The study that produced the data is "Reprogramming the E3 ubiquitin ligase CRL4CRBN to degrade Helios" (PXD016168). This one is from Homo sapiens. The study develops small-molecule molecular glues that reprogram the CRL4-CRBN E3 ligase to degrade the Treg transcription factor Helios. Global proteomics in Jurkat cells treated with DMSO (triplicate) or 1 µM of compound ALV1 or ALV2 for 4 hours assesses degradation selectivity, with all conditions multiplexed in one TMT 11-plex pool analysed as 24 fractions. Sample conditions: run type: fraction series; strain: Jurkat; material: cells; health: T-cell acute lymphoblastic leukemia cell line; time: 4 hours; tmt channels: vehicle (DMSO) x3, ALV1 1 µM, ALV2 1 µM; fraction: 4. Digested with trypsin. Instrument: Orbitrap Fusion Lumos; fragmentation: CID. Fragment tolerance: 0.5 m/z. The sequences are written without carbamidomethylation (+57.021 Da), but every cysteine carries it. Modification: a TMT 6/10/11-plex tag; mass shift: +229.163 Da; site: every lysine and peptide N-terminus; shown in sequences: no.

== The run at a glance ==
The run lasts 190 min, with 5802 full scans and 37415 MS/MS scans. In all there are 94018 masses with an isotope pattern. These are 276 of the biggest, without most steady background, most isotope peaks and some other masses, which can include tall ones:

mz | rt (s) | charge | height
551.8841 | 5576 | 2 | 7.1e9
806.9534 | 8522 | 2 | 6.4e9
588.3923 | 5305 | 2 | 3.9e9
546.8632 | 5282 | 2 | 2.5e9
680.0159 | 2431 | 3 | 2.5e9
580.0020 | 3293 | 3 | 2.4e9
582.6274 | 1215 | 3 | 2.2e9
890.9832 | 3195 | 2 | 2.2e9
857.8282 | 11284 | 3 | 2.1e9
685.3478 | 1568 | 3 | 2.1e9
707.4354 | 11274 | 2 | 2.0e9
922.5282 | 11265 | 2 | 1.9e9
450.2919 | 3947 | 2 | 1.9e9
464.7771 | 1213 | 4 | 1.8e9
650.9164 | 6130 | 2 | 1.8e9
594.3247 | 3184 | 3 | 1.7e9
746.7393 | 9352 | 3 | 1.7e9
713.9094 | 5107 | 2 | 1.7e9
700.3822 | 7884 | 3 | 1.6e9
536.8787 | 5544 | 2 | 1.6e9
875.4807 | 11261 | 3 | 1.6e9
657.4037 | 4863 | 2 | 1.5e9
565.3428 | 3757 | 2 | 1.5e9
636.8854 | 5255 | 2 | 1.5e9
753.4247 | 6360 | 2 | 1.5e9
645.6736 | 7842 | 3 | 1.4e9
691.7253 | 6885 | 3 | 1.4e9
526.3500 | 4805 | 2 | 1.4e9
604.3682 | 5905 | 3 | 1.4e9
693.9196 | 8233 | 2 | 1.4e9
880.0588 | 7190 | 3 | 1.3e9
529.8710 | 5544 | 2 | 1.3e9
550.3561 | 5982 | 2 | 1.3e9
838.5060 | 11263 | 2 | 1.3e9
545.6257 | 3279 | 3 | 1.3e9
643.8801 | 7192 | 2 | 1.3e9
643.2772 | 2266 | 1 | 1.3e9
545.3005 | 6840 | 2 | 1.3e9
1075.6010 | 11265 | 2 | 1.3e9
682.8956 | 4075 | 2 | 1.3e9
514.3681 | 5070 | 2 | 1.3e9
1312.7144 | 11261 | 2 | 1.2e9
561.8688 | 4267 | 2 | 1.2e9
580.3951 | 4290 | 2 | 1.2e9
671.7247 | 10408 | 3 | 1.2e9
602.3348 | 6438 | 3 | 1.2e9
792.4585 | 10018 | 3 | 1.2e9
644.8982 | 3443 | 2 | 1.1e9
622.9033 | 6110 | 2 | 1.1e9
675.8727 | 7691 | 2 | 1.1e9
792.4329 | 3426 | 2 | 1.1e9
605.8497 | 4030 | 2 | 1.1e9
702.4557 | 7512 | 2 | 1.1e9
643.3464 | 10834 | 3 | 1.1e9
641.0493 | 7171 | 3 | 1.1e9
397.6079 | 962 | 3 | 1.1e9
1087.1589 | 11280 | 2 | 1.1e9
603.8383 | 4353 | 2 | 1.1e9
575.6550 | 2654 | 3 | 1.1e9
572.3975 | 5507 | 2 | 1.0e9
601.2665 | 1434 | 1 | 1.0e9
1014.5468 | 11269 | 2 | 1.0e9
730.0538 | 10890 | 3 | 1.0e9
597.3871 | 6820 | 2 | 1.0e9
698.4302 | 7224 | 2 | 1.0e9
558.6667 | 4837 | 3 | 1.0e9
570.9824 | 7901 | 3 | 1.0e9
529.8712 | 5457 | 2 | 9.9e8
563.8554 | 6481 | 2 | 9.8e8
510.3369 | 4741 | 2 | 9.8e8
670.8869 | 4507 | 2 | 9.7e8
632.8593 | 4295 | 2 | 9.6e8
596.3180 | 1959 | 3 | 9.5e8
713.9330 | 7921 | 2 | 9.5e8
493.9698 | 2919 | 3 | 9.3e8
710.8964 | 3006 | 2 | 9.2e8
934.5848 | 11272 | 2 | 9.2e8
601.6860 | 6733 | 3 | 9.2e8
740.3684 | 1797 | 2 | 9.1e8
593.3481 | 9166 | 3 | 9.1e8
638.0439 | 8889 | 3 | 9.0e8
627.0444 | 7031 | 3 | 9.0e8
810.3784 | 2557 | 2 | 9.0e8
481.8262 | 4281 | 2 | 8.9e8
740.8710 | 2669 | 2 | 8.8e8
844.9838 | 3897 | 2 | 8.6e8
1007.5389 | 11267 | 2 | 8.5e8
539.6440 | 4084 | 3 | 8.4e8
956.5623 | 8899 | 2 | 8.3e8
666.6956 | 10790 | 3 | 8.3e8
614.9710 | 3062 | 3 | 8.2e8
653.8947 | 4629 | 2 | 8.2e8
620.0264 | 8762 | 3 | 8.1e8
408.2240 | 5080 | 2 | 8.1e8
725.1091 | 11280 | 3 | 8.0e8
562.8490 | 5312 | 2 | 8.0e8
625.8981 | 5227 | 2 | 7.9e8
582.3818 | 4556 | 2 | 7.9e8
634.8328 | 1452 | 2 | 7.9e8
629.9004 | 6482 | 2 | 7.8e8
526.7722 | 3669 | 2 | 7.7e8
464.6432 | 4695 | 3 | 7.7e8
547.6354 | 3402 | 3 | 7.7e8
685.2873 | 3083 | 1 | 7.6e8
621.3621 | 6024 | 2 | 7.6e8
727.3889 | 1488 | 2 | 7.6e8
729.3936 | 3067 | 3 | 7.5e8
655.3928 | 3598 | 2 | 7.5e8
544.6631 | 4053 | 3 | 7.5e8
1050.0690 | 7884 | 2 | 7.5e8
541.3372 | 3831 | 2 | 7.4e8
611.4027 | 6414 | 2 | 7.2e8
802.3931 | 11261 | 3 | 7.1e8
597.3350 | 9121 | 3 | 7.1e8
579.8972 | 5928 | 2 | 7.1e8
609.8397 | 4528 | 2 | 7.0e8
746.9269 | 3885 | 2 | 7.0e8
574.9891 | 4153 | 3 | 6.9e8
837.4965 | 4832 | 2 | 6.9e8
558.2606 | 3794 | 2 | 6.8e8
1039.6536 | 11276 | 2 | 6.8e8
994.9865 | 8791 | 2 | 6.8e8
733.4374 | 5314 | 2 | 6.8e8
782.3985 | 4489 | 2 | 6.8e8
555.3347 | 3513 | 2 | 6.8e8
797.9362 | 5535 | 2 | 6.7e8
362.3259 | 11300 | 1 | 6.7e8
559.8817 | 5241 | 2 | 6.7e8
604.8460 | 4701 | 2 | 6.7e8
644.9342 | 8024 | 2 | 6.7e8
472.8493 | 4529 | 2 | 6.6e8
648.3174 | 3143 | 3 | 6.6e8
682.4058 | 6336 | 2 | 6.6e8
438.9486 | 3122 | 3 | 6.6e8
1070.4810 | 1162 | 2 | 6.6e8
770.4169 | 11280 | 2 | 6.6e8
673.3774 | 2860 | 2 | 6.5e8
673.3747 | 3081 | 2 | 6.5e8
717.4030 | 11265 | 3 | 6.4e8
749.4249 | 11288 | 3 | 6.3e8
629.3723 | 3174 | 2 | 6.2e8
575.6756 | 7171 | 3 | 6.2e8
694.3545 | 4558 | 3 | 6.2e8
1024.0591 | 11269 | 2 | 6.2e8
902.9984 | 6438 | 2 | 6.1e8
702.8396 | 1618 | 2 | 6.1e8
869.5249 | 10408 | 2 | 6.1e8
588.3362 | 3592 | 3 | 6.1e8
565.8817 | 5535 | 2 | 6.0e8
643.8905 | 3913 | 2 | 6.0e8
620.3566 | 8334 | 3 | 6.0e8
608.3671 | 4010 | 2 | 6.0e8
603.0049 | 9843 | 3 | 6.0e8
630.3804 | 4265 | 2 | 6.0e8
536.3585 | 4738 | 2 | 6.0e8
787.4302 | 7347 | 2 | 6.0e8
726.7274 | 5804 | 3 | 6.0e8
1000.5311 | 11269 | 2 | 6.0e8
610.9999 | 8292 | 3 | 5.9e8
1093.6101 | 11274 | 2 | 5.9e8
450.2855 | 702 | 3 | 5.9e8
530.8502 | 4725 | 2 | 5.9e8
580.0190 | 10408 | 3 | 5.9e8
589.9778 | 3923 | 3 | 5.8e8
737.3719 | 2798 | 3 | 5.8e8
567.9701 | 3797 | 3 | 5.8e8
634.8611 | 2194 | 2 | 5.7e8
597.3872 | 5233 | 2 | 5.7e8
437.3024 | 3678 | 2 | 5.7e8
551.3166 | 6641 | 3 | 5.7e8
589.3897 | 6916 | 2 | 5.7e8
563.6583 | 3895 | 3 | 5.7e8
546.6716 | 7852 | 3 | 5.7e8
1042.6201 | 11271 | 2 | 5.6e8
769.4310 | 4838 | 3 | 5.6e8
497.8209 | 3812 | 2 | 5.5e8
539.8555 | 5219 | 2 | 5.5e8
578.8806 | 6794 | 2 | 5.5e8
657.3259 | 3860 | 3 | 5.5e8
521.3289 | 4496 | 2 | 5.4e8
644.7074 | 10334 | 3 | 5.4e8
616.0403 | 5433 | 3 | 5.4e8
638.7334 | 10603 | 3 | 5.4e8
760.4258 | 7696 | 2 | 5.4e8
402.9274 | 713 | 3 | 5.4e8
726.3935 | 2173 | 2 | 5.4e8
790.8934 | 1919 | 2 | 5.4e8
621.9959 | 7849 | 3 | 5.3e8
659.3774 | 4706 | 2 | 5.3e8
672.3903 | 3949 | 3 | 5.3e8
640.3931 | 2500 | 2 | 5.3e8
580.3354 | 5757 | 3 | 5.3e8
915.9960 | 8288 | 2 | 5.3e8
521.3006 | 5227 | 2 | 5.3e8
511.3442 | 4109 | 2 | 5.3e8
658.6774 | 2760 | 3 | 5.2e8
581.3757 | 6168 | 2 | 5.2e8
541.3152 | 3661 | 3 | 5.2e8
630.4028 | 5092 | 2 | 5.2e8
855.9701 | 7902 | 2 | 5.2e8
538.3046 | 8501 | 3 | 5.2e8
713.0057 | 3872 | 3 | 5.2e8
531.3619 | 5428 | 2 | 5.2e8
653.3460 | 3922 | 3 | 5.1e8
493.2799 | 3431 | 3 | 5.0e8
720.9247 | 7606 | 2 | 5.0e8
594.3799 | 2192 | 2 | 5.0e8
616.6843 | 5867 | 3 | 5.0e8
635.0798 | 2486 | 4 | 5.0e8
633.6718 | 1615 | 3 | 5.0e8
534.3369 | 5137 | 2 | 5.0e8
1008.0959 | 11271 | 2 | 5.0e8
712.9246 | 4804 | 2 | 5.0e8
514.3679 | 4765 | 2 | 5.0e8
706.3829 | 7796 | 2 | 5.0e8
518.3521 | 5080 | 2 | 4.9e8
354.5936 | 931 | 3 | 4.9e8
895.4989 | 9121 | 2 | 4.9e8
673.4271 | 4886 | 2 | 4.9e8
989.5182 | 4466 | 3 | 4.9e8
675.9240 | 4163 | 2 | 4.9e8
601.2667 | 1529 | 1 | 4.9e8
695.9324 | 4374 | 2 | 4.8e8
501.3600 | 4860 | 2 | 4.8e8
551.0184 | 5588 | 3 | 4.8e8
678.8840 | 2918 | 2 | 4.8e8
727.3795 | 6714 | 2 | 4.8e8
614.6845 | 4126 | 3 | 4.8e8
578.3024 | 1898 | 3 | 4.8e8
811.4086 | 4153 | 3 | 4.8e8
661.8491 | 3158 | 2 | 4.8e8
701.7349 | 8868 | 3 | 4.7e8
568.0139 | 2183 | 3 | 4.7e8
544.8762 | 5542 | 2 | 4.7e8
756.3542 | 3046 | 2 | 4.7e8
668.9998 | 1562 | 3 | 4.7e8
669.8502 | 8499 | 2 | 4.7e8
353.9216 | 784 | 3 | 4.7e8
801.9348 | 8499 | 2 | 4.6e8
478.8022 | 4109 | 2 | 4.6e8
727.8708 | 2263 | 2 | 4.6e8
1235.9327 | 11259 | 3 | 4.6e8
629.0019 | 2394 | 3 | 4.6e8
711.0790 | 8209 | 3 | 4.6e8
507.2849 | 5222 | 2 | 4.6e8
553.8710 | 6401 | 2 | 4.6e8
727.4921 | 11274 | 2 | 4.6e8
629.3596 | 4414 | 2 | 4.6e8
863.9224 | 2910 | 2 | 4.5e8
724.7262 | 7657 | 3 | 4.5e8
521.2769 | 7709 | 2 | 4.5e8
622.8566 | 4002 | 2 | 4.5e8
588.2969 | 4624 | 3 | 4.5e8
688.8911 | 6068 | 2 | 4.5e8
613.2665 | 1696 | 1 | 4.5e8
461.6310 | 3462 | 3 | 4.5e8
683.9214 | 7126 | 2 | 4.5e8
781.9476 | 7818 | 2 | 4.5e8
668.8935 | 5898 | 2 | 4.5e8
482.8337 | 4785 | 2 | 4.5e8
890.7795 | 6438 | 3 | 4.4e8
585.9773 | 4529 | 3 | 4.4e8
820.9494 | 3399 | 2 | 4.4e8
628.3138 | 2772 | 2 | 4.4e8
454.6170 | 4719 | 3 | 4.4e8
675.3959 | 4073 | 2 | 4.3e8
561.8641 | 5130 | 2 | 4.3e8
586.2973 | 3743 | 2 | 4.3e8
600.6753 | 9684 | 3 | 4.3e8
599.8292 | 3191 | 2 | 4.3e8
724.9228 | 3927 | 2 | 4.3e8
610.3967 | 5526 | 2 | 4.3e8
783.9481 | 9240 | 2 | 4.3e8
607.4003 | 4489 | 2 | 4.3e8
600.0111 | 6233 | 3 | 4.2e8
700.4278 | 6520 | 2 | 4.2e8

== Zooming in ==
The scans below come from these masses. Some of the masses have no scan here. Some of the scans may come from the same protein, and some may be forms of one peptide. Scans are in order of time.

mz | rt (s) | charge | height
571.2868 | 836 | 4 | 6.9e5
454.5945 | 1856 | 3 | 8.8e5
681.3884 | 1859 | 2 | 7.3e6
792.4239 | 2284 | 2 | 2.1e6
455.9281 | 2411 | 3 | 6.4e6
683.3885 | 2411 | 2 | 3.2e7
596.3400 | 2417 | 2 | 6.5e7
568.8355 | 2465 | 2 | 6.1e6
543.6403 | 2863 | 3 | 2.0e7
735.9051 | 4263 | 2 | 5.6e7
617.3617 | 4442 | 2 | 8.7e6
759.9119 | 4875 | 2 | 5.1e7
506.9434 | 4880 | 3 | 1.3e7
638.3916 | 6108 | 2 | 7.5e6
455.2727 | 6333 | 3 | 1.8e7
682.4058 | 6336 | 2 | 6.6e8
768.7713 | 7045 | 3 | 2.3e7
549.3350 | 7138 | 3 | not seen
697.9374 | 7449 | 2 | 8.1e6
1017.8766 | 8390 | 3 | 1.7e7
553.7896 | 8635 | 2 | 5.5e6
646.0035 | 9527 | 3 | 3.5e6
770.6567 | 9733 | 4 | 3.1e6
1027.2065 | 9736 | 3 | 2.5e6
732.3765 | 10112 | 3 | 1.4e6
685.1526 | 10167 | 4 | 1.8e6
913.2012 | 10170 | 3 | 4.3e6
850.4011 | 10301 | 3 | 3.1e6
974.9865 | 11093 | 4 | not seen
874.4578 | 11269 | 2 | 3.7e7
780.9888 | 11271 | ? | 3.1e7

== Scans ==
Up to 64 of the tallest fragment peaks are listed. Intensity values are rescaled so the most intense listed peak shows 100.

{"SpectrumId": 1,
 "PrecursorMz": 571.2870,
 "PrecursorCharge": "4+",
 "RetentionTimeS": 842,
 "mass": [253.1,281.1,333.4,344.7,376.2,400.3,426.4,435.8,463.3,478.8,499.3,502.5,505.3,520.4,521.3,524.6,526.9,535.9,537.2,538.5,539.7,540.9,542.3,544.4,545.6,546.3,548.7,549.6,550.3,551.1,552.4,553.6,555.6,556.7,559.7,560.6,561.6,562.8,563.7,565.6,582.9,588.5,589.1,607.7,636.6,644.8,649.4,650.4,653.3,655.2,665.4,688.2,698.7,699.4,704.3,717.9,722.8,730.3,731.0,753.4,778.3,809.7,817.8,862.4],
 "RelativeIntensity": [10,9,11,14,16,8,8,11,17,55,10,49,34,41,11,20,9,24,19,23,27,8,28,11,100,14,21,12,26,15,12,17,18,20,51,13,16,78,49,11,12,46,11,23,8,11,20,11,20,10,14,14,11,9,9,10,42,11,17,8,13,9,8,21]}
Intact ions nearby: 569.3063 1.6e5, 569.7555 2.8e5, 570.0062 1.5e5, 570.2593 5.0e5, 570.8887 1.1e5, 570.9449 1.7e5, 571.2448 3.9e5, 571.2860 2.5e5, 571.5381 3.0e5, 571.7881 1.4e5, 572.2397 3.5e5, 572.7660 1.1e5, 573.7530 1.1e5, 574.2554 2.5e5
Interpretation: GLHQQDCVHEAEEGSK (0.99)
From: TBC1 domain family member 14 (TBC1D14, Q9P2M4)
Annotated peaks: b4²⁺ = 333.4; y1 = 376.2; b2 = 400.3; y2 = 463.3; b10³⁺ = 478.8; b11³⁺ = 502.5; y3 = 520.4; y3 iso1 = 521.3; b12³⁺ = 545.6; b13³⁺ = 588.5; y4 = 649.4; y4 iso1 = 650.4; b4 = 665.4; y5 = 778.3; y12²⁺ = 809.7

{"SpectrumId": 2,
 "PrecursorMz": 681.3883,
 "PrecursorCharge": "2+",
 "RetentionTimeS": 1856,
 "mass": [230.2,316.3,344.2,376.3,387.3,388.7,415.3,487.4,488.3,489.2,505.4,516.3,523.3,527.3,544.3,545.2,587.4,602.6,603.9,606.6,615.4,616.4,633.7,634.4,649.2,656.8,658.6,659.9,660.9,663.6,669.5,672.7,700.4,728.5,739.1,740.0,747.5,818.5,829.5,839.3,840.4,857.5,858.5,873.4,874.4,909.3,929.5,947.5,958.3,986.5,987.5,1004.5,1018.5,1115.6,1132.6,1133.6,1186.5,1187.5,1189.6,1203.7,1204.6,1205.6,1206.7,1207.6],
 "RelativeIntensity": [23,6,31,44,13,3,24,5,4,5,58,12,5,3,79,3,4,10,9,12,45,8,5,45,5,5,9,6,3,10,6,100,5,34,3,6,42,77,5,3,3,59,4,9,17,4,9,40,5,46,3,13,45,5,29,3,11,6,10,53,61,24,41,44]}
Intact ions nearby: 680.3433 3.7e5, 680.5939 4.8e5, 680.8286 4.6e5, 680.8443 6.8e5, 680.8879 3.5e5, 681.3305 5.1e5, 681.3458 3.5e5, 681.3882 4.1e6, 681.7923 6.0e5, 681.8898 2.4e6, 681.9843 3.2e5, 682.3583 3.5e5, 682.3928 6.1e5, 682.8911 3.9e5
Interpretation: NAEALEEK (0.99)
From: Protein diaphanous homolog 2 (DIAPH2, O60879)
Annotated peaks: a1 = 316.3; b1 = 344.2; y1 = 376.3; a2 = 387.3; b2 = 415.3; y2-H2O = 487.4; y2 = 505.4; a3 = 516.3; b3-NH3 = 527.3; b3 = 544.3; b3 iso1 = 545.2; a4 = 587.4; b4 = 615.4; y3 = 634.4; precursor-H2O²⁺ = 672.7; a5 = 700.4; b5 = 728.5; y4 = 747.5; y5 = 818.5; a6 = 829.5; b6-NH3 = 840.4; b6 = 857.5; b6 iso1 = 858.5; y6-H2O = 929.5; y6 = 947.5; b7 = 986.5; b7 iso1 = 987.5; y7 = 1018.5

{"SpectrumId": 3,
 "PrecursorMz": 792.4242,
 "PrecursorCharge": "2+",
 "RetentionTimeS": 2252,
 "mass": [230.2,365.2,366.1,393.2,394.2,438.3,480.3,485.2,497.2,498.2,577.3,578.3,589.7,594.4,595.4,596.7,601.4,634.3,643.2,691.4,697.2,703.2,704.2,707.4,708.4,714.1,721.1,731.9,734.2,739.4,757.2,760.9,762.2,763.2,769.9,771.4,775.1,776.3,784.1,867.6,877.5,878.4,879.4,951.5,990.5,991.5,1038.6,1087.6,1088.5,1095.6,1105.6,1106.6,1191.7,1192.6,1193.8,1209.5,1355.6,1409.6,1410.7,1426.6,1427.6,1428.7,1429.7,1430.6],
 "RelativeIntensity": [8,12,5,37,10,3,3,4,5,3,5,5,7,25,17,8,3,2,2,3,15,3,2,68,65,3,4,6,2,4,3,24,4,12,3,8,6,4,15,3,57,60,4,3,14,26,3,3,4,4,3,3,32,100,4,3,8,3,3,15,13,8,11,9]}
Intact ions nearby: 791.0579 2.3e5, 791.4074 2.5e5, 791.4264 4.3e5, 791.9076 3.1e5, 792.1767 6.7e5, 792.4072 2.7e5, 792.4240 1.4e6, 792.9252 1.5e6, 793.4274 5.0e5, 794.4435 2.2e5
Interpretation: YPGSGADLPPPQR (0.99)
From: BRISC complex subunit Abraxas 2 (ABRAXAS2, Q15018)
Annotated peaks: a1 = 365.2; b1 = 393.2; b1 iso1 = 394.2; y4-NH3 = 480.3; y4 = 497.2; y5-NH3 = 577.3; y5 = 594.4; y12²⁺ = 596.7; b4 = 634.3; b5 = 691.4; y6 = 707.4; b7 = 877.5; b8 = 990.5; b9 = 1087.6; y12 = 1191.7; b12 = 1409.6

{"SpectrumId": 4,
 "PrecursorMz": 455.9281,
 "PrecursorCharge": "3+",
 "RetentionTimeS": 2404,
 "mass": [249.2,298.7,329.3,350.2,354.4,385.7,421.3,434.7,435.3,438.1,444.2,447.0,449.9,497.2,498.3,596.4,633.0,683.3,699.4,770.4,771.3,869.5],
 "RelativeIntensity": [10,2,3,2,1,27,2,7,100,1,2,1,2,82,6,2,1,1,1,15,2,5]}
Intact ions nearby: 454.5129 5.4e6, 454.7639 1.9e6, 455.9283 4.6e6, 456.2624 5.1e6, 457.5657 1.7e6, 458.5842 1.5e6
Interpretation: DPVSAAVPAPGR (0.90)
From: Rho GTPase-activating protein 17 (ARHGAP17, Q68EM7)
Annotated peaks: y5²⁺ = 249.2; y3 = 329.3; b6²⁺ = 385.7; b7²⁺ = 435.3; precursor-H2O³⁺ = 449.9; y5 = 497.2; y5 iso1 = 498.3; y6 = 596.4; b5 = 699.4; b6 = 770.4; b6 iso1 = 771.3; b7 = 869.5

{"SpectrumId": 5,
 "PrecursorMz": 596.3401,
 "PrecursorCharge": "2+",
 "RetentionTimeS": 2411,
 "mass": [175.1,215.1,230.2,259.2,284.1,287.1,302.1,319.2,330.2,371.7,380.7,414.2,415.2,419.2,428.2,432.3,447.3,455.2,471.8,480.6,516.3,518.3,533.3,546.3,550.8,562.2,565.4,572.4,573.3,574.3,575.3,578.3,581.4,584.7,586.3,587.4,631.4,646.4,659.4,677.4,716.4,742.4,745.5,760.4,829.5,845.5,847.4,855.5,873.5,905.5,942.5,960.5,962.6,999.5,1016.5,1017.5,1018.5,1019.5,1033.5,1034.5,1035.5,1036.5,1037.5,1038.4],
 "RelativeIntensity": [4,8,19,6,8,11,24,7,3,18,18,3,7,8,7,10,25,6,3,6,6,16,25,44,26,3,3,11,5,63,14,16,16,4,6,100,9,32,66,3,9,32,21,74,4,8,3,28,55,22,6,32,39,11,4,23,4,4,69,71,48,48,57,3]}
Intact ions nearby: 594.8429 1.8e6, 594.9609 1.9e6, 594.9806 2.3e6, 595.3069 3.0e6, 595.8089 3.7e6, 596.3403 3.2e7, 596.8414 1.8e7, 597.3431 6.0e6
Interpretation: GCVITISGR (0.99)
From: Cytosolic acyl coenzyme A thioester hydrolase (ACOT7, O00154)
Annotated peaks: y1 = 175.1; y2-NH3 = 215.1; a1 = 259.2; b1 = 287.1; y3-NH3 = 302.1; y3 = 319.2; y4-H2O = 414.2; y4-NH3 = 415.2; a2 = 419.2; y4 = 432.3; b2 = 447.3; y5-NH3 = 516.3; a3 = 518.3; y5 = 533.3; b3 = 546.3; precursor-H2O²⁺ = 587.4; a4 = 631.4; y6 = 646.4; b4 = 659.4; b5-H2O = 742.4; y7 = 745.5; b5 = 760.4; a6 = 845.5; b6-H2O = 855.5; b6 = 873.5; y8 = 905.5; b7-H2O = 942.5; b7 = 960.5; b8-H2O = 999.5; b8 = 1017.5; b8 iso1 = 1018.5

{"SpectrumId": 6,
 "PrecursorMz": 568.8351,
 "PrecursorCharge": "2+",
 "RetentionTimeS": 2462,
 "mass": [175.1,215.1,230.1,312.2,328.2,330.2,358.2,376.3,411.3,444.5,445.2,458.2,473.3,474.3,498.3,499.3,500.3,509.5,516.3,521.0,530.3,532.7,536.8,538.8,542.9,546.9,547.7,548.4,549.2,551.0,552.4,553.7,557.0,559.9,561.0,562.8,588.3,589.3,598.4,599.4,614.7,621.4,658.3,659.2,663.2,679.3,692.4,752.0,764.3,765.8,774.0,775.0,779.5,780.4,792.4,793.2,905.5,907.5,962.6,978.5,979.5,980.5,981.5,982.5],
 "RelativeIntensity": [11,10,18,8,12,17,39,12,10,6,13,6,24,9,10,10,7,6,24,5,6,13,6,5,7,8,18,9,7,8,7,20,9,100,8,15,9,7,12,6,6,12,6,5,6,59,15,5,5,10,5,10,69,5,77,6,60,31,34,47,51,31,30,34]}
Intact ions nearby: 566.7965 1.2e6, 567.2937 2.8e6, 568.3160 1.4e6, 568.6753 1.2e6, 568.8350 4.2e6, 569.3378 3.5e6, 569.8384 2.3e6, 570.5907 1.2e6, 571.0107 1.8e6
Interpretation: QSAYLLGR (0.99)
From: Smad nuclear-interacting protein 1 (SNIP1, Q8TAD8)
Annotated peaks: y1 = 175.1; y2-NH3 = 215.1; y4²⁺ = 230.1; y3-NH3 = 328.2; a1 = 330.2; b1 = 358.2; b2 = 445.2; y4 = 458.2; b3-H2O = 498.3; b3 = 516.3; precursor-H2O²⁺ = 559.9; y5 = 621.4; b4 = 679.3; y6 = 692.4; y7 = 779.5; y7 iso1 = 780.4; b5 = 792.4; b6 = 905.5; b7 = 962.6

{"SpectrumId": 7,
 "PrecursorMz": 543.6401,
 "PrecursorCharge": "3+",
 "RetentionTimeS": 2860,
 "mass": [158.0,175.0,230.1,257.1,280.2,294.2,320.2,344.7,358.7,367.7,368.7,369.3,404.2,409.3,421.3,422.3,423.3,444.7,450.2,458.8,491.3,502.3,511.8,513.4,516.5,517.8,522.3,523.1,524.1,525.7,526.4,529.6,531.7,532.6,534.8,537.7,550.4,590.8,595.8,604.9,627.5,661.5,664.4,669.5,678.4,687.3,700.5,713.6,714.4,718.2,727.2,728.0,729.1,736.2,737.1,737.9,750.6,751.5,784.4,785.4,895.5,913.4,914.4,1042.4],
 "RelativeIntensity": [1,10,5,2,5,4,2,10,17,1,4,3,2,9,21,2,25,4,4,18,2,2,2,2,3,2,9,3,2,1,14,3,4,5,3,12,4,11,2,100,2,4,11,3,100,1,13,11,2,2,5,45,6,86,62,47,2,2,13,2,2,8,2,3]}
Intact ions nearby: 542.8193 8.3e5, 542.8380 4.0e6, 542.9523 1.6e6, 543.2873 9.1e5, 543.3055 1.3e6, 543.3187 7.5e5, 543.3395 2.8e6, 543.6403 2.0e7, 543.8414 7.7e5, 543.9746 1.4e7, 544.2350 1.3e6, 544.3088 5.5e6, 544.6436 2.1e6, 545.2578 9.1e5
Interpretation: KEEAYEFVR (0.99)
From: N-alpha-acetyltransferase 16, NatA auxiliary subunit (NAA16, Q6N069)
Annotated peaks: y1 = 175.0; y2-NH3 = 257.1; b1²⁺ = 294.2; b2²⁺ = 358.7; y3-NH3 = 404.2; y3 = 421.3; y3 iso1 = 422.3; b3²⁺ = 423.3; b4²⁺ = 458.8; precursor-H2O³⁺ = 537.7; y4 = 550.4; b6²⁺ = 604.9; b7-H2O²⁺ = 669.5; b7²⁺ = 678.4; y5 = 713.6; y5 iso1 = 714.4; b8²⁺ = 728.0; y6 = 784.4; y6 iso1 = 785.4; y7 = 913.4; y7 iso1 = 914.4; y8 = 1042.4

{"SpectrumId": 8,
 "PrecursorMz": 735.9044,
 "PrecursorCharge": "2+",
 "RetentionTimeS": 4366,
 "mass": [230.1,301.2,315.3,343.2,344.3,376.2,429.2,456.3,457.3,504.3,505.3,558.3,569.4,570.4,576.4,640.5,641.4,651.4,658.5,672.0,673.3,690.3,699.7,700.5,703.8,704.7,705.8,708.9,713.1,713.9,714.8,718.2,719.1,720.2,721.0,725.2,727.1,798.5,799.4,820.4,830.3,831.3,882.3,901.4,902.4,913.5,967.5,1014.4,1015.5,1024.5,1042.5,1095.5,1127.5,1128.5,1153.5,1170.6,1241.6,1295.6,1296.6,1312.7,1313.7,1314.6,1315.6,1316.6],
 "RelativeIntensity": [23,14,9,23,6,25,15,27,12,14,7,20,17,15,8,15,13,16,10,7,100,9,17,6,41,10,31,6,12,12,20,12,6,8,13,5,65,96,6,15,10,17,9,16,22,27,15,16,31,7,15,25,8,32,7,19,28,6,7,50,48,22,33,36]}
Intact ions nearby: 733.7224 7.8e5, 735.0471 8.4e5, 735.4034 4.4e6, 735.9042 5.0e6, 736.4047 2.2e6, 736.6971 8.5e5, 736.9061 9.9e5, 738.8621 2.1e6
Interpretation: AQEDFFQK (0.99)
From: Laforin (EPM2A, O95278)
Annotated peaks: b1 = 301.2; y1 = 376.2; b2 = 429.2; y2 = 504.3; b3 = 558.3; y3 = 651.4; b4 = 673.3; precursor-H2O²⁺ = 727.1; y4 = 798.5; y4 iso1 = 799.4; b5 = 820.4; y5 = 913.5; b6 = 967.5; y6-H2O = 1024.5; y6 = 1042.5; b7 = 1095.5; y7-NH3 = 1153.5; y7 = 1170.6

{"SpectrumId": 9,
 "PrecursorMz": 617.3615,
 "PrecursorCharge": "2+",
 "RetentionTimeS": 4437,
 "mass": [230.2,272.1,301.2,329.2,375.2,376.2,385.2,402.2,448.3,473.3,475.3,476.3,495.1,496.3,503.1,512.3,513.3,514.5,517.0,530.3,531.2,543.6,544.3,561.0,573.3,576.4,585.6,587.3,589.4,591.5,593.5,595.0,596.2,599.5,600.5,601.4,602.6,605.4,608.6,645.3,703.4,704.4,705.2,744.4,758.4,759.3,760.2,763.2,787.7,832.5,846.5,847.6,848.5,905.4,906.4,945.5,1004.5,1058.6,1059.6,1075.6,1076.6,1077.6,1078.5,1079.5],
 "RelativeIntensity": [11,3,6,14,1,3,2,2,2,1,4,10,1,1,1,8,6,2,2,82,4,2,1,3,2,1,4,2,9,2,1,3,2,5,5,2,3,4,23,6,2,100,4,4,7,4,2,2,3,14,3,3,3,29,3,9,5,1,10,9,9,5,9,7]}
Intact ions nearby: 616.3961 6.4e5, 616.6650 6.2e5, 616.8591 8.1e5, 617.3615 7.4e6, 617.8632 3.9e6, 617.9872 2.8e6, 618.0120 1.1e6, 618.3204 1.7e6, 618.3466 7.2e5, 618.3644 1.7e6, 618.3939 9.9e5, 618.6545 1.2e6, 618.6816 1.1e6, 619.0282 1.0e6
Interpretation: VFIDQINR (0.99)
From: Protein O-glucosyltransferase 1 (POGLUT1, Q8NBL1)
Annotated peaks: y2-NH3 = 272.1; a1 = 301.2; b1 = 329.2; b2 = 476.3; y4 = 530.3; y4 iso1 = 531.2; b3 = 589.4; precursor-H2O²⁺ = 608.6; y5 = 645.3; b4 = 704.4; b4 iso1 = 705.2; y6 = 758.4; y6 iso1 = 759.3; b5 = 832.5; y7 = 905.4; y7 iso1 = 906.4; b6 = 945.5; b7 = 1059.6

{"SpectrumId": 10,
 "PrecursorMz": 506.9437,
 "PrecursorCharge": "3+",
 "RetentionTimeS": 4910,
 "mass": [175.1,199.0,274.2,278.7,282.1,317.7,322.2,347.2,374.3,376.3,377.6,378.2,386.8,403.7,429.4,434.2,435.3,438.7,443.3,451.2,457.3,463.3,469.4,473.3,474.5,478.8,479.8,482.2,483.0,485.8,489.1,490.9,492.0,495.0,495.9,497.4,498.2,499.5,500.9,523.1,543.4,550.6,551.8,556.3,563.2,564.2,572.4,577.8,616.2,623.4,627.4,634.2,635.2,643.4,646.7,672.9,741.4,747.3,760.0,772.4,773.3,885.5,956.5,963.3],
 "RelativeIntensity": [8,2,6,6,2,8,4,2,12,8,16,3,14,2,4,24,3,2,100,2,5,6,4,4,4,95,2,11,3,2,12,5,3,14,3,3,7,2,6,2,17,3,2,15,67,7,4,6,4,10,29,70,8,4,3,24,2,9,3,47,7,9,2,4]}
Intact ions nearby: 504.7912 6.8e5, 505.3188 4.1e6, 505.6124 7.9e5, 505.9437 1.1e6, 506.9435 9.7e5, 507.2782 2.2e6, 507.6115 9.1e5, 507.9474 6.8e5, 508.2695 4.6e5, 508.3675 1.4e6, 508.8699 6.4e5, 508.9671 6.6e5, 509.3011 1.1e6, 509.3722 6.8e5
Interpretation: QVVSELAECVR (0.99)
From: Gem-associated protein 4 (GEMIN4, P57678)
Annotated peaks: y1 = 175.1; y2 = 274.2; y4²⁺ = 282.1; y5²⁺ = 317.7; y6²⁺ = 374.3; b5-H2O²⁺ = 377.6; b5²⁺ = 386.8; y3 = 434.2; y3 iso1 = 435.3; y7²⁺ = 438.7; b6²⁺ = 443.3; b2 = 457.3; b7²⁺ = 478.8; y8²⁺ = 482.2; b8²⁺ = 543.4; b3 = 556.3; y4 = 563.2; y4 iso1 = 564.2; b9²⁺ = 623.4; y5 = 634.2; y5 iso1 = 635.2; b4 = 643.4; b10²⁺ = 672.9; y6 = 747.3; b5 = 772.4; b5 iso1 = 773.3; b6 = 885.5; b7 = 956.5; y8 = 963.3

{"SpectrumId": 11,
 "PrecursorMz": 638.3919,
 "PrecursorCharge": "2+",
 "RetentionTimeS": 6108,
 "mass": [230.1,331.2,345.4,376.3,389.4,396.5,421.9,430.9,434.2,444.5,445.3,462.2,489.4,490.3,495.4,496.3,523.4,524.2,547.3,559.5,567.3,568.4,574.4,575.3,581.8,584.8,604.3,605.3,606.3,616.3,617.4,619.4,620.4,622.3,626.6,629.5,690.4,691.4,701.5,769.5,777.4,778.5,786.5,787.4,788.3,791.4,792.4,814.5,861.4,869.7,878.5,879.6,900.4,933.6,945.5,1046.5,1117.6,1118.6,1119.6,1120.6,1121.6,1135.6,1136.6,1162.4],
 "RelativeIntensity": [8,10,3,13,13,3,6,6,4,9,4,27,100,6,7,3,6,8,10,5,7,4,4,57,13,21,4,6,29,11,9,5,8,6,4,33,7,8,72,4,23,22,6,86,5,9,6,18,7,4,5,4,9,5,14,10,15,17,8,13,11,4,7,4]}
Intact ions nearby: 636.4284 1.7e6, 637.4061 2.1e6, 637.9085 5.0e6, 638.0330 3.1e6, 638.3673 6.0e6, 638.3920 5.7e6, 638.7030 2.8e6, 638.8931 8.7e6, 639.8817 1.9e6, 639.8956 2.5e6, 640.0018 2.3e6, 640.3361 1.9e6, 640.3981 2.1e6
Interpretation: TMLPDLK (0.99)
From: Protein diaphanous homolog 2 (DIAPH2, O60879)
Annotated peaks: b1 = 331.2; y1 = 376.3; a2 = 434.2; b2 = 462.2; y2 = 489.4; y2 iso1 = 490.3; a3 = 547.3; b3 = 575.3; y3 = 604.3; precursor-H2O²⁺ = 629.5; y4 = 701.5; b5-H2O = 769.5; b5 = 787.4; b5 iso1 = 788.3; y5 = 814.5; b6 = 900.4; y6 = 945.5

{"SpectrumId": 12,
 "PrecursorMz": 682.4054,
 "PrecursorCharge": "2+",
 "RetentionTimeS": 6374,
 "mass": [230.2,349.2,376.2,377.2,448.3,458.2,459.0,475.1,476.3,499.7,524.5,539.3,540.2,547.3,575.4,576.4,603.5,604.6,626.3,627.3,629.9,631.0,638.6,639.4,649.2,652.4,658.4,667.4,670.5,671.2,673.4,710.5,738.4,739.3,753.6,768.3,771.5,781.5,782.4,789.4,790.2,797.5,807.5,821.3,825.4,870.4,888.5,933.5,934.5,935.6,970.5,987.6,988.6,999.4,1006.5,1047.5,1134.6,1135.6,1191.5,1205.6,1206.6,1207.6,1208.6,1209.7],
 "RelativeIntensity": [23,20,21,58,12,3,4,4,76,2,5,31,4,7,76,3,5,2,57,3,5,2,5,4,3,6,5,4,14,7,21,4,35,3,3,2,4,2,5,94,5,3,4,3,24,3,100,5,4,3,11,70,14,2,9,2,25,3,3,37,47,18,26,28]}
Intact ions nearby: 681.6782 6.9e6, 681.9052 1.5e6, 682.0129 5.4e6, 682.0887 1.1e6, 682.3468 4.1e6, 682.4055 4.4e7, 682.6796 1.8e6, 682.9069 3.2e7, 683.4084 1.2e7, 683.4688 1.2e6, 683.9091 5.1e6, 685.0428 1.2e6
Interpretation: FVVYSYK (0.99)
From: Glia maturation factor gamma (GMFG, O60234)
Annotated peaks: a1 = 349.2; y1 = 376.2; b1 = 377.2; a2 = 448.3; b2-H2O = 458.2; b2 = 476.3; y2 = 539.3; y2 iso1 = 540.2; a3 = 547.3; b3 = 575.4; b3 iso1 = 576.4; y3 = 626.3; y3 iso1 = 627.3; precursor-H2O²⁺ = 673.4; a4 = 710.5; b4 = 738.4; b4 iso1 = 739.3; y4-H2O = 771.5; y4 = 789.4; y4 iso1 = 790.2; a5 = 797.5; b5-H2O = 807.5; b5 = 825.4; y5-H2O = 870.4; y5 = 888.5; b6-H2O or y6-NH3 = 970.5; y6 = 987.6; b6 = 988.6

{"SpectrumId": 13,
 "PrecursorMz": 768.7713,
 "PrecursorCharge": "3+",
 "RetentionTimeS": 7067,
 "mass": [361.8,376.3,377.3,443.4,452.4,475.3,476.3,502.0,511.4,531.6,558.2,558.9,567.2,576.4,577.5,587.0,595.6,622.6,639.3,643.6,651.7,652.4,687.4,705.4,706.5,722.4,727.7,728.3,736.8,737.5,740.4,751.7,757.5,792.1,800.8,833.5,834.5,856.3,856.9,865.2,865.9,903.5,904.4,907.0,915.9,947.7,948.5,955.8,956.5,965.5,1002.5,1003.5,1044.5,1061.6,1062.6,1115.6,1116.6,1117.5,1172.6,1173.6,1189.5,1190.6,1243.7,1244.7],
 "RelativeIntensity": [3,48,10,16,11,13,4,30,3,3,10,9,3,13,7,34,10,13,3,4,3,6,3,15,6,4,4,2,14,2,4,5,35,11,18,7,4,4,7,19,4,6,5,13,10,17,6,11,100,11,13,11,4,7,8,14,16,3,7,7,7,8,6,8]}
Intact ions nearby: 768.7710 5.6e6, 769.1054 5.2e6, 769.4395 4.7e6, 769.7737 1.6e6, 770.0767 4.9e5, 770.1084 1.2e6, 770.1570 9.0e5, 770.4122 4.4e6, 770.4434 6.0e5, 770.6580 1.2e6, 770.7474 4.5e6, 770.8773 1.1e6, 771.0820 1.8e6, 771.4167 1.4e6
Interpretation: APIQTYVLGANNQETVK (0.99)
From: CWF19-like protein 1 (CWF19L1, Q69YN2)
Annotated peaks: y1 = 376.3; y1 iso1 = 377.3; b6²⁺ = 452.4; y2 = 475.3; y2 iso1 = 476.3; b7²⁺ = 502.0; b3 = 511.4; y3 = 576.4; y3 iso1 = 577.5; b9²⁺ = 587.0; y9²⁺ = 595.6; b10²⁺ = 622.6; b4 = 639.3; y4-H2O = 687.4; y4 = 705.4; y4 iso1 = 706.5; b5-H2O = 722.4; b12²⁺ = 736.8; b5 = 740.4; b13²⁺ = 800.8; b14²⁺ = 865.2; b6 = 903.5; b15²⁺ = 915.9; b16²⁺ = 965.5; b7 or y16²⁺ = 1002.5; y7 = 1061.6; y8-NH3 or b8 = 1115.6; y9 = 1189.5; b10 = 1243.7

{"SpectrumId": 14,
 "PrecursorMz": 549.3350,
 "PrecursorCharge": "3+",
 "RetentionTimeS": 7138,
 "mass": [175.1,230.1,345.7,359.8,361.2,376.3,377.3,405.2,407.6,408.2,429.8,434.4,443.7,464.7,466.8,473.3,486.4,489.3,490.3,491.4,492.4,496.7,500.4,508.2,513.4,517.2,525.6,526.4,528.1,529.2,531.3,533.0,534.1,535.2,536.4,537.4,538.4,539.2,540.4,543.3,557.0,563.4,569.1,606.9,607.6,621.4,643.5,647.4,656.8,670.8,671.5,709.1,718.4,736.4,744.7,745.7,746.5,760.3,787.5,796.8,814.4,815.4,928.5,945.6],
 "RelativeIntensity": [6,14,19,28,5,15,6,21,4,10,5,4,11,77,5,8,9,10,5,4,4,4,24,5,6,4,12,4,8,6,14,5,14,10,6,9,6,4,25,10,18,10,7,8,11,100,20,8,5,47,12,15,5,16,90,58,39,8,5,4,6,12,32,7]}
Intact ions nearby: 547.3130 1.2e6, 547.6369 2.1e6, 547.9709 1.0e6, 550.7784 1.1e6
Interpretation: MKPALLEVMR (0.99)
From: Carbohydrate sulfotransferase 11 (CHST11, Q9NPF2)
Annotated peaks: y1 = 175.1; b2²⁺ = 359.8; b1 = 361.2; y3 = 405.2; b3²⁺ = 408.2; b4²⁺ = 443.7; y8²⁺ = 464.7; b5²⁺ = 500.4; y4-NH3 = 517.2; y4 = 534.1; precursor-H2O³⁺ = 543.3; b6²⁺ = 557.0; b7²⁺ = 621.4; y9²⁺ = 643.5; y5 = 647.4; b8²⁺ = 670.8; b2 = 718.4; b9²⁺ = 736.4; y6 = 760.3; a3 = 787.5; b3 = 815.4; y8 = 928.5

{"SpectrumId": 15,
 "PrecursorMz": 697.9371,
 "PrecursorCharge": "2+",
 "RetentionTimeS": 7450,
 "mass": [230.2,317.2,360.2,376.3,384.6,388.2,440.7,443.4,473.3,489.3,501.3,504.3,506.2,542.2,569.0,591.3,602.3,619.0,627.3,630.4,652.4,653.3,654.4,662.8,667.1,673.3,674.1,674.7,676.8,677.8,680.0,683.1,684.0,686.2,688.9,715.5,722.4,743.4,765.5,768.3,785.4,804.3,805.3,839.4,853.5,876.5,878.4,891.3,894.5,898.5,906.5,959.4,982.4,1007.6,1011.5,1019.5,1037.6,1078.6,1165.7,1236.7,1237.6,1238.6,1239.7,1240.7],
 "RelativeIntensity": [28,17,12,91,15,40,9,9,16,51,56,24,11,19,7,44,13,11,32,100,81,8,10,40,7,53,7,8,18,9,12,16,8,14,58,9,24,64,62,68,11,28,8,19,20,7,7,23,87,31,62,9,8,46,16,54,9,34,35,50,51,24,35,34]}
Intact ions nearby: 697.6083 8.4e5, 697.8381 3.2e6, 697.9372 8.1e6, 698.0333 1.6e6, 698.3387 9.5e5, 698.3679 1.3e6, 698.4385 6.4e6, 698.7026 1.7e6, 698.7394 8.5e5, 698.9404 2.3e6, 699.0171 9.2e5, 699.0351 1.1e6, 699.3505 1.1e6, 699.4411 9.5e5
Interpretation: SAIEIYLK (0.99)
From: N-alpha-acetyltransferase 16, NatA auxiliary subunit (NAA16, Q6N069)
Annotated peaks: b1 = 317.2; a2 = 360.2; y1 = 376.3; b2 = 388.2; a3 = 473.3; y2 = 489.3; b3 = 501.3; y6²⁺ = 504.3; b4 = 630.4; y3 = 652.4; y3 iso1 = 653.3; precursor-H2O²⁺ = 688.9; a5 = 715.5; b5 = 743.4; y4 = 765.5; y5-H2O = 876.5; a6 = 878.4; y5 = 894.5; b6 = 906.5; y6 = 1007.6; b7 = 1019.5; y7 = 1078.6

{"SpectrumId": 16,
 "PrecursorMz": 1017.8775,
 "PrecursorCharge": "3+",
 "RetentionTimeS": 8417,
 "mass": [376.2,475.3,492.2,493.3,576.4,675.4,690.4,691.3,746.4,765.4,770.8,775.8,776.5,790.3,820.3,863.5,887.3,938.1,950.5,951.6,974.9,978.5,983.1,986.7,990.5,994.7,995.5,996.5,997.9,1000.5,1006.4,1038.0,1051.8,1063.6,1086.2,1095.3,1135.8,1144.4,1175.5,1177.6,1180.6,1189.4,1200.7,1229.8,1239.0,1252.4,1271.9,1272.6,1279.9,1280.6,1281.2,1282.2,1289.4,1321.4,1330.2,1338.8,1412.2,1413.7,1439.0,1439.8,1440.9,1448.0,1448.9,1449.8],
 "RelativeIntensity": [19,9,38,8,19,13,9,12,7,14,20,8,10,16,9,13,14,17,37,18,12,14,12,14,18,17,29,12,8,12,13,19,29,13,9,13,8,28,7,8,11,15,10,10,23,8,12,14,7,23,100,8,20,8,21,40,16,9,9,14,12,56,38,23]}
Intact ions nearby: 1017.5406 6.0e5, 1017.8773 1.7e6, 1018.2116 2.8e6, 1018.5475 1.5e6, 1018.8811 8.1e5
Interpretation: FDGSENRPFSPSPLNNISSTVTVK (0.99)
From: Telomere-associated protein RIF1 (RIF1, Q5UIP0)
Annotated peaks: y1 = 376.2; y2 = 475.3; b2 = 492.2; b2 iso1 = 493.3; y3 = 576.4; y4 = 675.4; b5 = 765.4; b12²⁺ = 775.8; y5 = 776.5; y6 = 863.5; y15²⁺ = 887.3; b15²⁺ = 938.1; y7 = 950.5; y7 iso1 = 951.6; b16²⁺ = 995.5; b17²⁺ = 1051.8; y8 = 1063.6; b18-H2O²⁺ = 1086.2; b18²⁺ = 1095.3; y19²⁺ = 1144.4; y9 = 1177.6; b20²⁺ = 1189.4; b21-H2O²⁺ = 1229.8; b21²⁺ = 1239.0; y21²⁺ = 1252.4; y22²⁺ = 1281.2; b22²⁺ = 1289.4

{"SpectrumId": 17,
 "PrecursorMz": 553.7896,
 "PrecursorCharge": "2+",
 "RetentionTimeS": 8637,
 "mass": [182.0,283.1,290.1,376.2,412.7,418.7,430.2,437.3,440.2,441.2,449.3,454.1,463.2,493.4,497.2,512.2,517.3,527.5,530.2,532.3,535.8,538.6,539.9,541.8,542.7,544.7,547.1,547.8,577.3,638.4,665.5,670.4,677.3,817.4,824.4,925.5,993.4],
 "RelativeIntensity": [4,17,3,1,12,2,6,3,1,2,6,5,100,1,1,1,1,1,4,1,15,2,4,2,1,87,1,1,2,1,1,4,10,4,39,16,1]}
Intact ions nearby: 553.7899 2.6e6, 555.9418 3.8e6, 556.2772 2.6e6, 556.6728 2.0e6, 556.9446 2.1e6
Interpretation: AASAFFTY (0.99)
From: Cytosolic acyl coenzyme A thioester hydrolase (ACOT7, O00154)
Annotated peaks: y1 = 182.0; y2 = 283.1; y3 = 430.2; b4 = 530.2; precursor-H2O²⁺ = 544.7; y4 = 577.3; b5 = 677.3; b6 = 824.4; b7 = 925.5

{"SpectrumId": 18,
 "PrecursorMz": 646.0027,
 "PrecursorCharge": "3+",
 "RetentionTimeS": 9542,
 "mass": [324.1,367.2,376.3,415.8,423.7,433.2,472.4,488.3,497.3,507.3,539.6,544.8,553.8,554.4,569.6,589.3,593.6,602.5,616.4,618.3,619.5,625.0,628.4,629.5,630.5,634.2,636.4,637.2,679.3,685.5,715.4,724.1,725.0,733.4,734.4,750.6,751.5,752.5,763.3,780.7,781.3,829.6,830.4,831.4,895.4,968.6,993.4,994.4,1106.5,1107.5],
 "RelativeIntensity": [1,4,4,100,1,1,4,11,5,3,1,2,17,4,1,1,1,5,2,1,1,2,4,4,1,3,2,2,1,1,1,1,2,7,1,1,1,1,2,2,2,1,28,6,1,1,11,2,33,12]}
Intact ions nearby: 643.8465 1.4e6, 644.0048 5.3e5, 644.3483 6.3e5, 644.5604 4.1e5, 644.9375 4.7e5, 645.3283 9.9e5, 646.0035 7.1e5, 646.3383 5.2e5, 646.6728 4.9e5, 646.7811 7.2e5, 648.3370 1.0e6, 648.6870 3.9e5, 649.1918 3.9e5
Interpretation: ESWMTELPPEMK (0.99)
From: GPALPP motifs-containing protein 1 (GPALPP1, Q8IXQ4)
Annotated peaks: y4²⁺ = 367.2; y1 = 376.3; y5²⁺ = 415.8; y6²⁺ = 472.4; b6-H2O²⁺ = 488.3; b6²⁺ = 497.3; y2 = 507.3; b7²⁺ = 553.8; b8²⁺ = 602.5; y3 = 636.4; y4 = 733.4; y4 iso1 = 734.4; y5 = 830.4; y5 iso1 = 831.4; b6 = 993.4; b6 iso1 = 994.4; b7 = 1106.5; b7 iso1 = 1107.5

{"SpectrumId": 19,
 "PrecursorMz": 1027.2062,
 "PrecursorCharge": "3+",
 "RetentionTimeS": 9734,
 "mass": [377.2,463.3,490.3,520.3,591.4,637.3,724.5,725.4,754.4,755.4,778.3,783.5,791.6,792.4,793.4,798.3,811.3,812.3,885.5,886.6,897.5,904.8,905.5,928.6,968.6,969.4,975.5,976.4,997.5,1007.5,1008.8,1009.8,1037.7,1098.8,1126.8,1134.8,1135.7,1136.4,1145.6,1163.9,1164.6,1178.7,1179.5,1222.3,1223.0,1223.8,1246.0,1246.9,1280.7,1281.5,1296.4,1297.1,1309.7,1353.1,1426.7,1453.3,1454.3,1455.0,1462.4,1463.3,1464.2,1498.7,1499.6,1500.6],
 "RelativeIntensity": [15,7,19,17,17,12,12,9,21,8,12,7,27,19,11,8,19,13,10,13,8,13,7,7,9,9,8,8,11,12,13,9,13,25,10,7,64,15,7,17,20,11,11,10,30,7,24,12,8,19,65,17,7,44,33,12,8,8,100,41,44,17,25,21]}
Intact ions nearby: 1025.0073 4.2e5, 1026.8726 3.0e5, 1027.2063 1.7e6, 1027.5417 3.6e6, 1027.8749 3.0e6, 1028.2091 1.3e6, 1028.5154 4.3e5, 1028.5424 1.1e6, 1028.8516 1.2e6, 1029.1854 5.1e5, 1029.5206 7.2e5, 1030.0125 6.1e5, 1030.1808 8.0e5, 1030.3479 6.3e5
Interpretation: FIFSSPVGCKPEQQMMYAGSK (0.99)
From: Glia maturation factor gamma (GMFG, O60234) (or a close relative)
Annotated peaks: b1 = 377.2; y2 = 463.3; b2 = 490.3; y3 = 520.3; y4 = 591.4; b3 = 637.3; b4 = 724.5; y5 = 754.4; y5 iso1 = 755.4; b10²⁺ = 791.6; b5 = 811.3; y6 = 885.5; b12²⁺ = 904.8; y12²⁺ = 928.6; b13²⁺ = 968.6; b7 = 1007.5; y13²⁺ = 1008.8; b16²⁺ = 1163.9; y17²⁺ = 1178.7; y18²⁺ = 1222.3; b18²⁺ = 1280.7; b20²⁺ = 1353.1; y11 = 1498.7

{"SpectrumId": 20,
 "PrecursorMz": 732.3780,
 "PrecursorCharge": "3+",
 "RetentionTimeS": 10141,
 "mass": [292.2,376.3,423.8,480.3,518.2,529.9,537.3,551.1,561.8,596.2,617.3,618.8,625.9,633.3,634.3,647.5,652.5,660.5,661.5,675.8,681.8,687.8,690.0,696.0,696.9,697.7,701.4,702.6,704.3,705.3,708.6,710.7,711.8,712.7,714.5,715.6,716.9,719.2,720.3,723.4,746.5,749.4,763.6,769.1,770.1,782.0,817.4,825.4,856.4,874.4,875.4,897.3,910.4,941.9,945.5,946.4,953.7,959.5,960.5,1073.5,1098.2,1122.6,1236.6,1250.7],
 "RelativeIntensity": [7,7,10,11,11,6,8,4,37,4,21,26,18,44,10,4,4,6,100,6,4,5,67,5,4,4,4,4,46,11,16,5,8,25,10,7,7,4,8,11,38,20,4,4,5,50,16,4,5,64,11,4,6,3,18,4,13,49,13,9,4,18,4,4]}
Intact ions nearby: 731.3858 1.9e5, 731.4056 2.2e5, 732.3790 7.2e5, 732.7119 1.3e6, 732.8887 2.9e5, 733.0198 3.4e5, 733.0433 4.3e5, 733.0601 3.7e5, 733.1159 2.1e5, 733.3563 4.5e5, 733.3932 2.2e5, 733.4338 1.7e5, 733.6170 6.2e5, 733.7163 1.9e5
Interpretation: VSFADPIYQAGLADDIDR (0.99)
From: Telomere-associated protein RIF1 (RIF1, Q5UIP0)
Annotated peaks: b6²⁺ = 423.8; b7²⁺ = 480.3; y4 = 518.2; y10²⁺ = 537.3; b8²⁺ = 561.8; y11²⁺ = 618.8; b9²⁺ = 625.9; y5 = 633.3; b10-H2O²⁺ = 652.5; b10²⁺ = 661.5; b11²⁺ = 690.0; y6 = 704.3; y6 iso1 = 705.3; b12²⁺ = 746.5; b5 = 749.4; b13²⁺ = 782.0; y7 = 817.4; y8-H2O = 856.4; y8 = 874.4; y8 iso1 = 875.4; y9 = 945.5; y9 iso1 = 946.4; b16²⁺ = 953.7; b7 = 959.5; b7 iso1 = 960.5; y10 = 1073.5; b8 = 1122.6; y11 = 1236.6; b9 = 1250.7

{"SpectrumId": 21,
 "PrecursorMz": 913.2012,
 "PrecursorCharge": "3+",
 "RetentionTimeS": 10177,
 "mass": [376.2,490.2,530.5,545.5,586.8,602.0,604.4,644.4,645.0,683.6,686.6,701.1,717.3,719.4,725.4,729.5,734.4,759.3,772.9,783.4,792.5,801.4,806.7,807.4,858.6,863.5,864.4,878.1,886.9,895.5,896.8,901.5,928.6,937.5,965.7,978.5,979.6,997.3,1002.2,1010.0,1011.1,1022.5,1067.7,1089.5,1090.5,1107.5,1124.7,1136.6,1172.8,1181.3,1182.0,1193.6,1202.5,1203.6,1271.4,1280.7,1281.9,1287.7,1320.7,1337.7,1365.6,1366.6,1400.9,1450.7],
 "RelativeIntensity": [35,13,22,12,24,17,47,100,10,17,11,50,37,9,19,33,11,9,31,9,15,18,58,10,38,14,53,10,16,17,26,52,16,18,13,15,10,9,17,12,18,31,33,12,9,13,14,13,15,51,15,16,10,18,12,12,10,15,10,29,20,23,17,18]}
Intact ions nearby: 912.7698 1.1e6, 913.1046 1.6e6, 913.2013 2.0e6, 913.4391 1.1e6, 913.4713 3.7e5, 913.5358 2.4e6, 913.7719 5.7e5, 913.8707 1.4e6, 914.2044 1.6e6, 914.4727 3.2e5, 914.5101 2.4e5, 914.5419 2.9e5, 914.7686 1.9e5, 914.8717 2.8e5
Interpretation: VKPYIIDLGSGNGTFLNNK (0.99)
From: Smad nuclear-interacting protein 1 (SNIP1, Q8TAD8)
Annotated peaks: y1 = 376.2; y2 = 490.2; b5²⁺ = 530.5; b6²⁺ = 586.8; y3 = 604.4; b7²⁺ = 644.4; b8²⁺ = 701.1; y4 = 717.3; b9²⁺ = 729.5; b10²⁺ = 772.9; b3 or y13²⁺ = 783.4; b11-H2O²⁺ = 792.5; b11²⁺ = 801.4; b12²⁺ = 858.6; y5 = 864.4; b13-H2O²⁺ = 878.1; y15²⁺ = 896.8; b14-H2O²⁺ or b4-H2O = 928.6; b14²⁺ = 937.5; y16²⁺ = 978.5; b15-H2O²⁺ = 1002.2; b15²⁺ = 1011.1; y7 = 1022.5; b16²⁺ = 1067.7; b17²⁺ = 1124.7; y8 = 1136.6; b6 or b18-H2O²⁺ = 1172.8; b18²⁺ = 1181.3; y9 = 1193.6; y10 = 1280.7; y10 iso1 = 1281.9; b7 = 1287.7; y11-NH3 = 1320.7; y11 = 1337.7; b8 = 1400.9; y12 = 1450.7

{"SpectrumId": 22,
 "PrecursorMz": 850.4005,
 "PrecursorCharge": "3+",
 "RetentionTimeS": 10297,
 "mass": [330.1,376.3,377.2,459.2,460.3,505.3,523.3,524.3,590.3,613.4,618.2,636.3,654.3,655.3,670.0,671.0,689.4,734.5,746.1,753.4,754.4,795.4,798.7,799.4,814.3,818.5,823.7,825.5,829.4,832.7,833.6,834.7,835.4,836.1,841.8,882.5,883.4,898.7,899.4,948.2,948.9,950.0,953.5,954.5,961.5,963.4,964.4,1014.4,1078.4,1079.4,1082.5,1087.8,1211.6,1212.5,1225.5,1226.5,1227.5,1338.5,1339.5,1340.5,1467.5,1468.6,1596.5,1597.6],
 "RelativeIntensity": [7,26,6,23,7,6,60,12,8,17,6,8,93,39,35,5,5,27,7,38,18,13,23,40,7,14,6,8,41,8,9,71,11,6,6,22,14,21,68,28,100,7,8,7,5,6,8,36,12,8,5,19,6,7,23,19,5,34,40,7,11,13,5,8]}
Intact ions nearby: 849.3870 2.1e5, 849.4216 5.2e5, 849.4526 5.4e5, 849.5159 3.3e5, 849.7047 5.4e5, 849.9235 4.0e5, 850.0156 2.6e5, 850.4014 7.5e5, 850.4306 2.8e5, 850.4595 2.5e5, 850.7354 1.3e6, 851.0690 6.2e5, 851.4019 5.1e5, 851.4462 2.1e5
Interpretation: EGAMSEEDFIEEAEVMM[Oxidation]K (0.98)
From: Tyrosine-protein kinase ITK/TSK (ITK, Q08881)
Annotated peaks: y1 = 376.3; a3 = 459.2; y2-H2O = 505.3; y2 = 523.3; y2 iso1 = 524.3; a4 = 590.3; b9²⁺ = 613.4; b4 = 618.2; y3-H2O = 636.3; y3 = 654.3; y3 iso1 = 655.3; b10²⁺ = 670.0; b11²⁺ = 734.5; y4 = 753.4; y4 iso1 = 754.4; b12²⁺ = 798.7; b13-H2O²⁺ = 825.5; b13²⁺ = 834.7; y5 = 882.5; y5 iso1 = 883.4; b14²⁺ = 898.7; b15²⁺ = 948.9; y6 = 953.5; b7 = 963.4; b16²⁺ = 1014.4; b8 = 1078.4; b8 iso1 = 1079.4; y7 = 1082.5; y8 = 1211.6; b9 = 1225.5; b9 iso1 = 1226.5; b10 = 1338.5; b11 = 1467.5; b11 iso1 = 1468.6

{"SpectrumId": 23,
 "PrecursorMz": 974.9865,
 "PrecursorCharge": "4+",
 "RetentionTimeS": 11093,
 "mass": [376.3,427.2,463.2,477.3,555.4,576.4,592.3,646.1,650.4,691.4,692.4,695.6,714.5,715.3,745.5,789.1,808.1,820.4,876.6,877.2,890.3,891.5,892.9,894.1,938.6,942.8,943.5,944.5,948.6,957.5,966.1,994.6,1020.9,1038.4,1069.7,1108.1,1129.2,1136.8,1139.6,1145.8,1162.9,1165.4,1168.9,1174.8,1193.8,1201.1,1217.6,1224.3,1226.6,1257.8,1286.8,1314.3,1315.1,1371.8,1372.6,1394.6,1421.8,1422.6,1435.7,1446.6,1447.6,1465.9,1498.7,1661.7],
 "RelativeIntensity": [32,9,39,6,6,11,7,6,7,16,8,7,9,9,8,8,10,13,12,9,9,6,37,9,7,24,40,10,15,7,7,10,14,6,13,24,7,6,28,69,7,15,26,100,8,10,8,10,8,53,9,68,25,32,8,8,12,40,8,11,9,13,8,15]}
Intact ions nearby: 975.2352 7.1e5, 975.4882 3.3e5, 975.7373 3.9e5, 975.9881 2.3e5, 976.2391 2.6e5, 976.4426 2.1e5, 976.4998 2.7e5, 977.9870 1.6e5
Interpretation: IEDSGENLETEPLESQDRELLDTSFEDLSK (0.99)
From: Ribonuclease P protein subunit p38 (RPP38, P78345)
Annotated peaks: y1 = 376.3; y2 = 463.2; y3 = 576.4; y4 = 691.4; y5 = 820.4; b7-NH3 = 957.5; b19²⁺ = 1201.1; y19²⁺ = 1226.6; b20²⁺ = 1257.8; b21²⁺ = 1314.3; b22²⁺ = 1371.8; b23²⁺ = 1422.6; b11 = 1446.6; b11 iso1 = 1447.6; b24²⁺ = 1465.9; b27²⁺ = 1661.7

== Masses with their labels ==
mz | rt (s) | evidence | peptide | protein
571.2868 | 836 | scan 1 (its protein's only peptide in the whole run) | GLHQQDCVHEAEEGSK | TBC1D14 (rests on one peptide)
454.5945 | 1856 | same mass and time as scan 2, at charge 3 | NAEALEEK | DIAPH2
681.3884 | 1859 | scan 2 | NAEALEEK | DIAPH2
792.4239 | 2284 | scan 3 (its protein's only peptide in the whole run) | YPGSGADLPPPQR | ABRAXAS2 (rests on one peptide)
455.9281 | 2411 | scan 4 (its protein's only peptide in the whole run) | DPVSAAVPAPGR | ARHGAP17 (rests on one peptide)
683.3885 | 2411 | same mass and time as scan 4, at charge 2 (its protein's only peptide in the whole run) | DPVSAAVPAPGR | ARHGAP17 (rests on one peptide)
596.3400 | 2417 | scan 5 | GCVITISGR | ACOT7
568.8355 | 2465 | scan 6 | QSAYLLGR | SNIP1
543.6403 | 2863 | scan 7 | KEEAYEFVR | NAA16
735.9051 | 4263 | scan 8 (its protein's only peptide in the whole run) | AQEDFFQK | EPM2A (rests on one peptide)
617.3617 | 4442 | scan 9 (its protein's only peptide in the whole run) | VFIDQINR | POGLUT1 (rests on one peptide)
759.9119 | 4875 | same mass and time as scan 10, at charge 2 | QVVSELAECVR | GEMIN4
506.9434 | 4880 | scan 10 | QVVSELAECVR | GEMIN4
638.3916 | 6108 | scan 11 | TMLPDLK | DIAPH2
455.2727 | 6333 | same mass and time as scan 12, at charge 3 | FVVYSYK | GMFG
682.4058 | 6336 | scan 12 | FVVYSYK | GMFG
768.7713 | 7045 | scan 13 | APIQTYVLGANNQETVK | CWF19L1
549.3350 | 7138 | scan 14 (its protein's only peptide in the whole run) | MKPALLEVMR | CHST11 (rests on one peptide)
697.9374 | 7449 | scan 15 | SAIEIYLK | NAA16
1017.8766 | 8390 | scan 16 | FDGSENRPFSPSPLNNISSTVTVK | RIF1
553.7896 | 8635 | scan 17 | AASAFFTY | ACOT7
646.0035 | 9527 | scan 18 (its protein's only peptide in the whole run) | ESWMTELPPEMK | GPALPP1 (rests on one peptide)
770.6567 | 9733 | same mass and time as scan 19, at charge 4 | FIFSSPVGCKPEQQMMYAGSK | GMFG (or a close relative)
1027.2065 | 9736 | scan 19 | FIFSSPVGCKPEQQMMYAGSK | GMFG (or a close relative)
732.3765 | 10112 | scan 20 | VSFADPIYQAGLADDIDR | RIF1
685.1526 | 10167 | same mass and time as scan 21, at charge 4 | VKPYIIDLGSGNGTFLNNK | SNIP1
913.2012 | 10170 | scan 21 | VKPYIIDLGSGNGTFLNNK | SNIP1
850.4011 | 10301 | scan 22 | EGAMSEEDFIEEAEVMM[Oxidation]K | ITK
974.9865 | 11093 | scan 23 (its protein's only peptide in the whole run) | IEDSGENLETEPLESQDRELLDTSFEDLSK | RPP38 (rests on one peptide)
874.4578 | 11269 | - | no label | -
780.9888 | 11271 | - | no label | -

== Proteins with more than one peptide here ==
- Scans 2 and 11: 2 peptides of Protein diaphanous homolog 2 (DIAPH2, O60879). These scans cover residues 360-366 and 687-694 of its 1101 residues.
- Scans 5 and 17: 2 peptides of Cytosolic acyl coenzyme A thioester hydrolase (ACOT7, O00154). These scans cover residues 287-295 and 325-332 of its 380 residues.
- Scans 6 and 21: 2 peptides of Smad nuclear-interacting protein 1 (SNIP1, Q8TAD8). These scans cover residues 278-285 and 324-342 of its 396 residues.
- Scans 7 and 15: 2 peptides of N-alpha-acetyltransferase 16, NatA auxiliary subunit (NAA16, Q6N069). These scans cover residues 62-70 and 560-567 of its 864 residues.
- Scans 12 and 19: 2 peptides of Glia maturation factor gamma (GMFG, O60234). These scans cover residues 68-74 and 88-108 of its 142 residues. 1 of the peptides could also come from a close relative.
- Scans 16 and 20: 2 peptides of Telomere-associated protein RIF1 (RIF1, Q5UIP0). These scans cover residues 1227-1250 and 2204-2221 of its 2472 residues.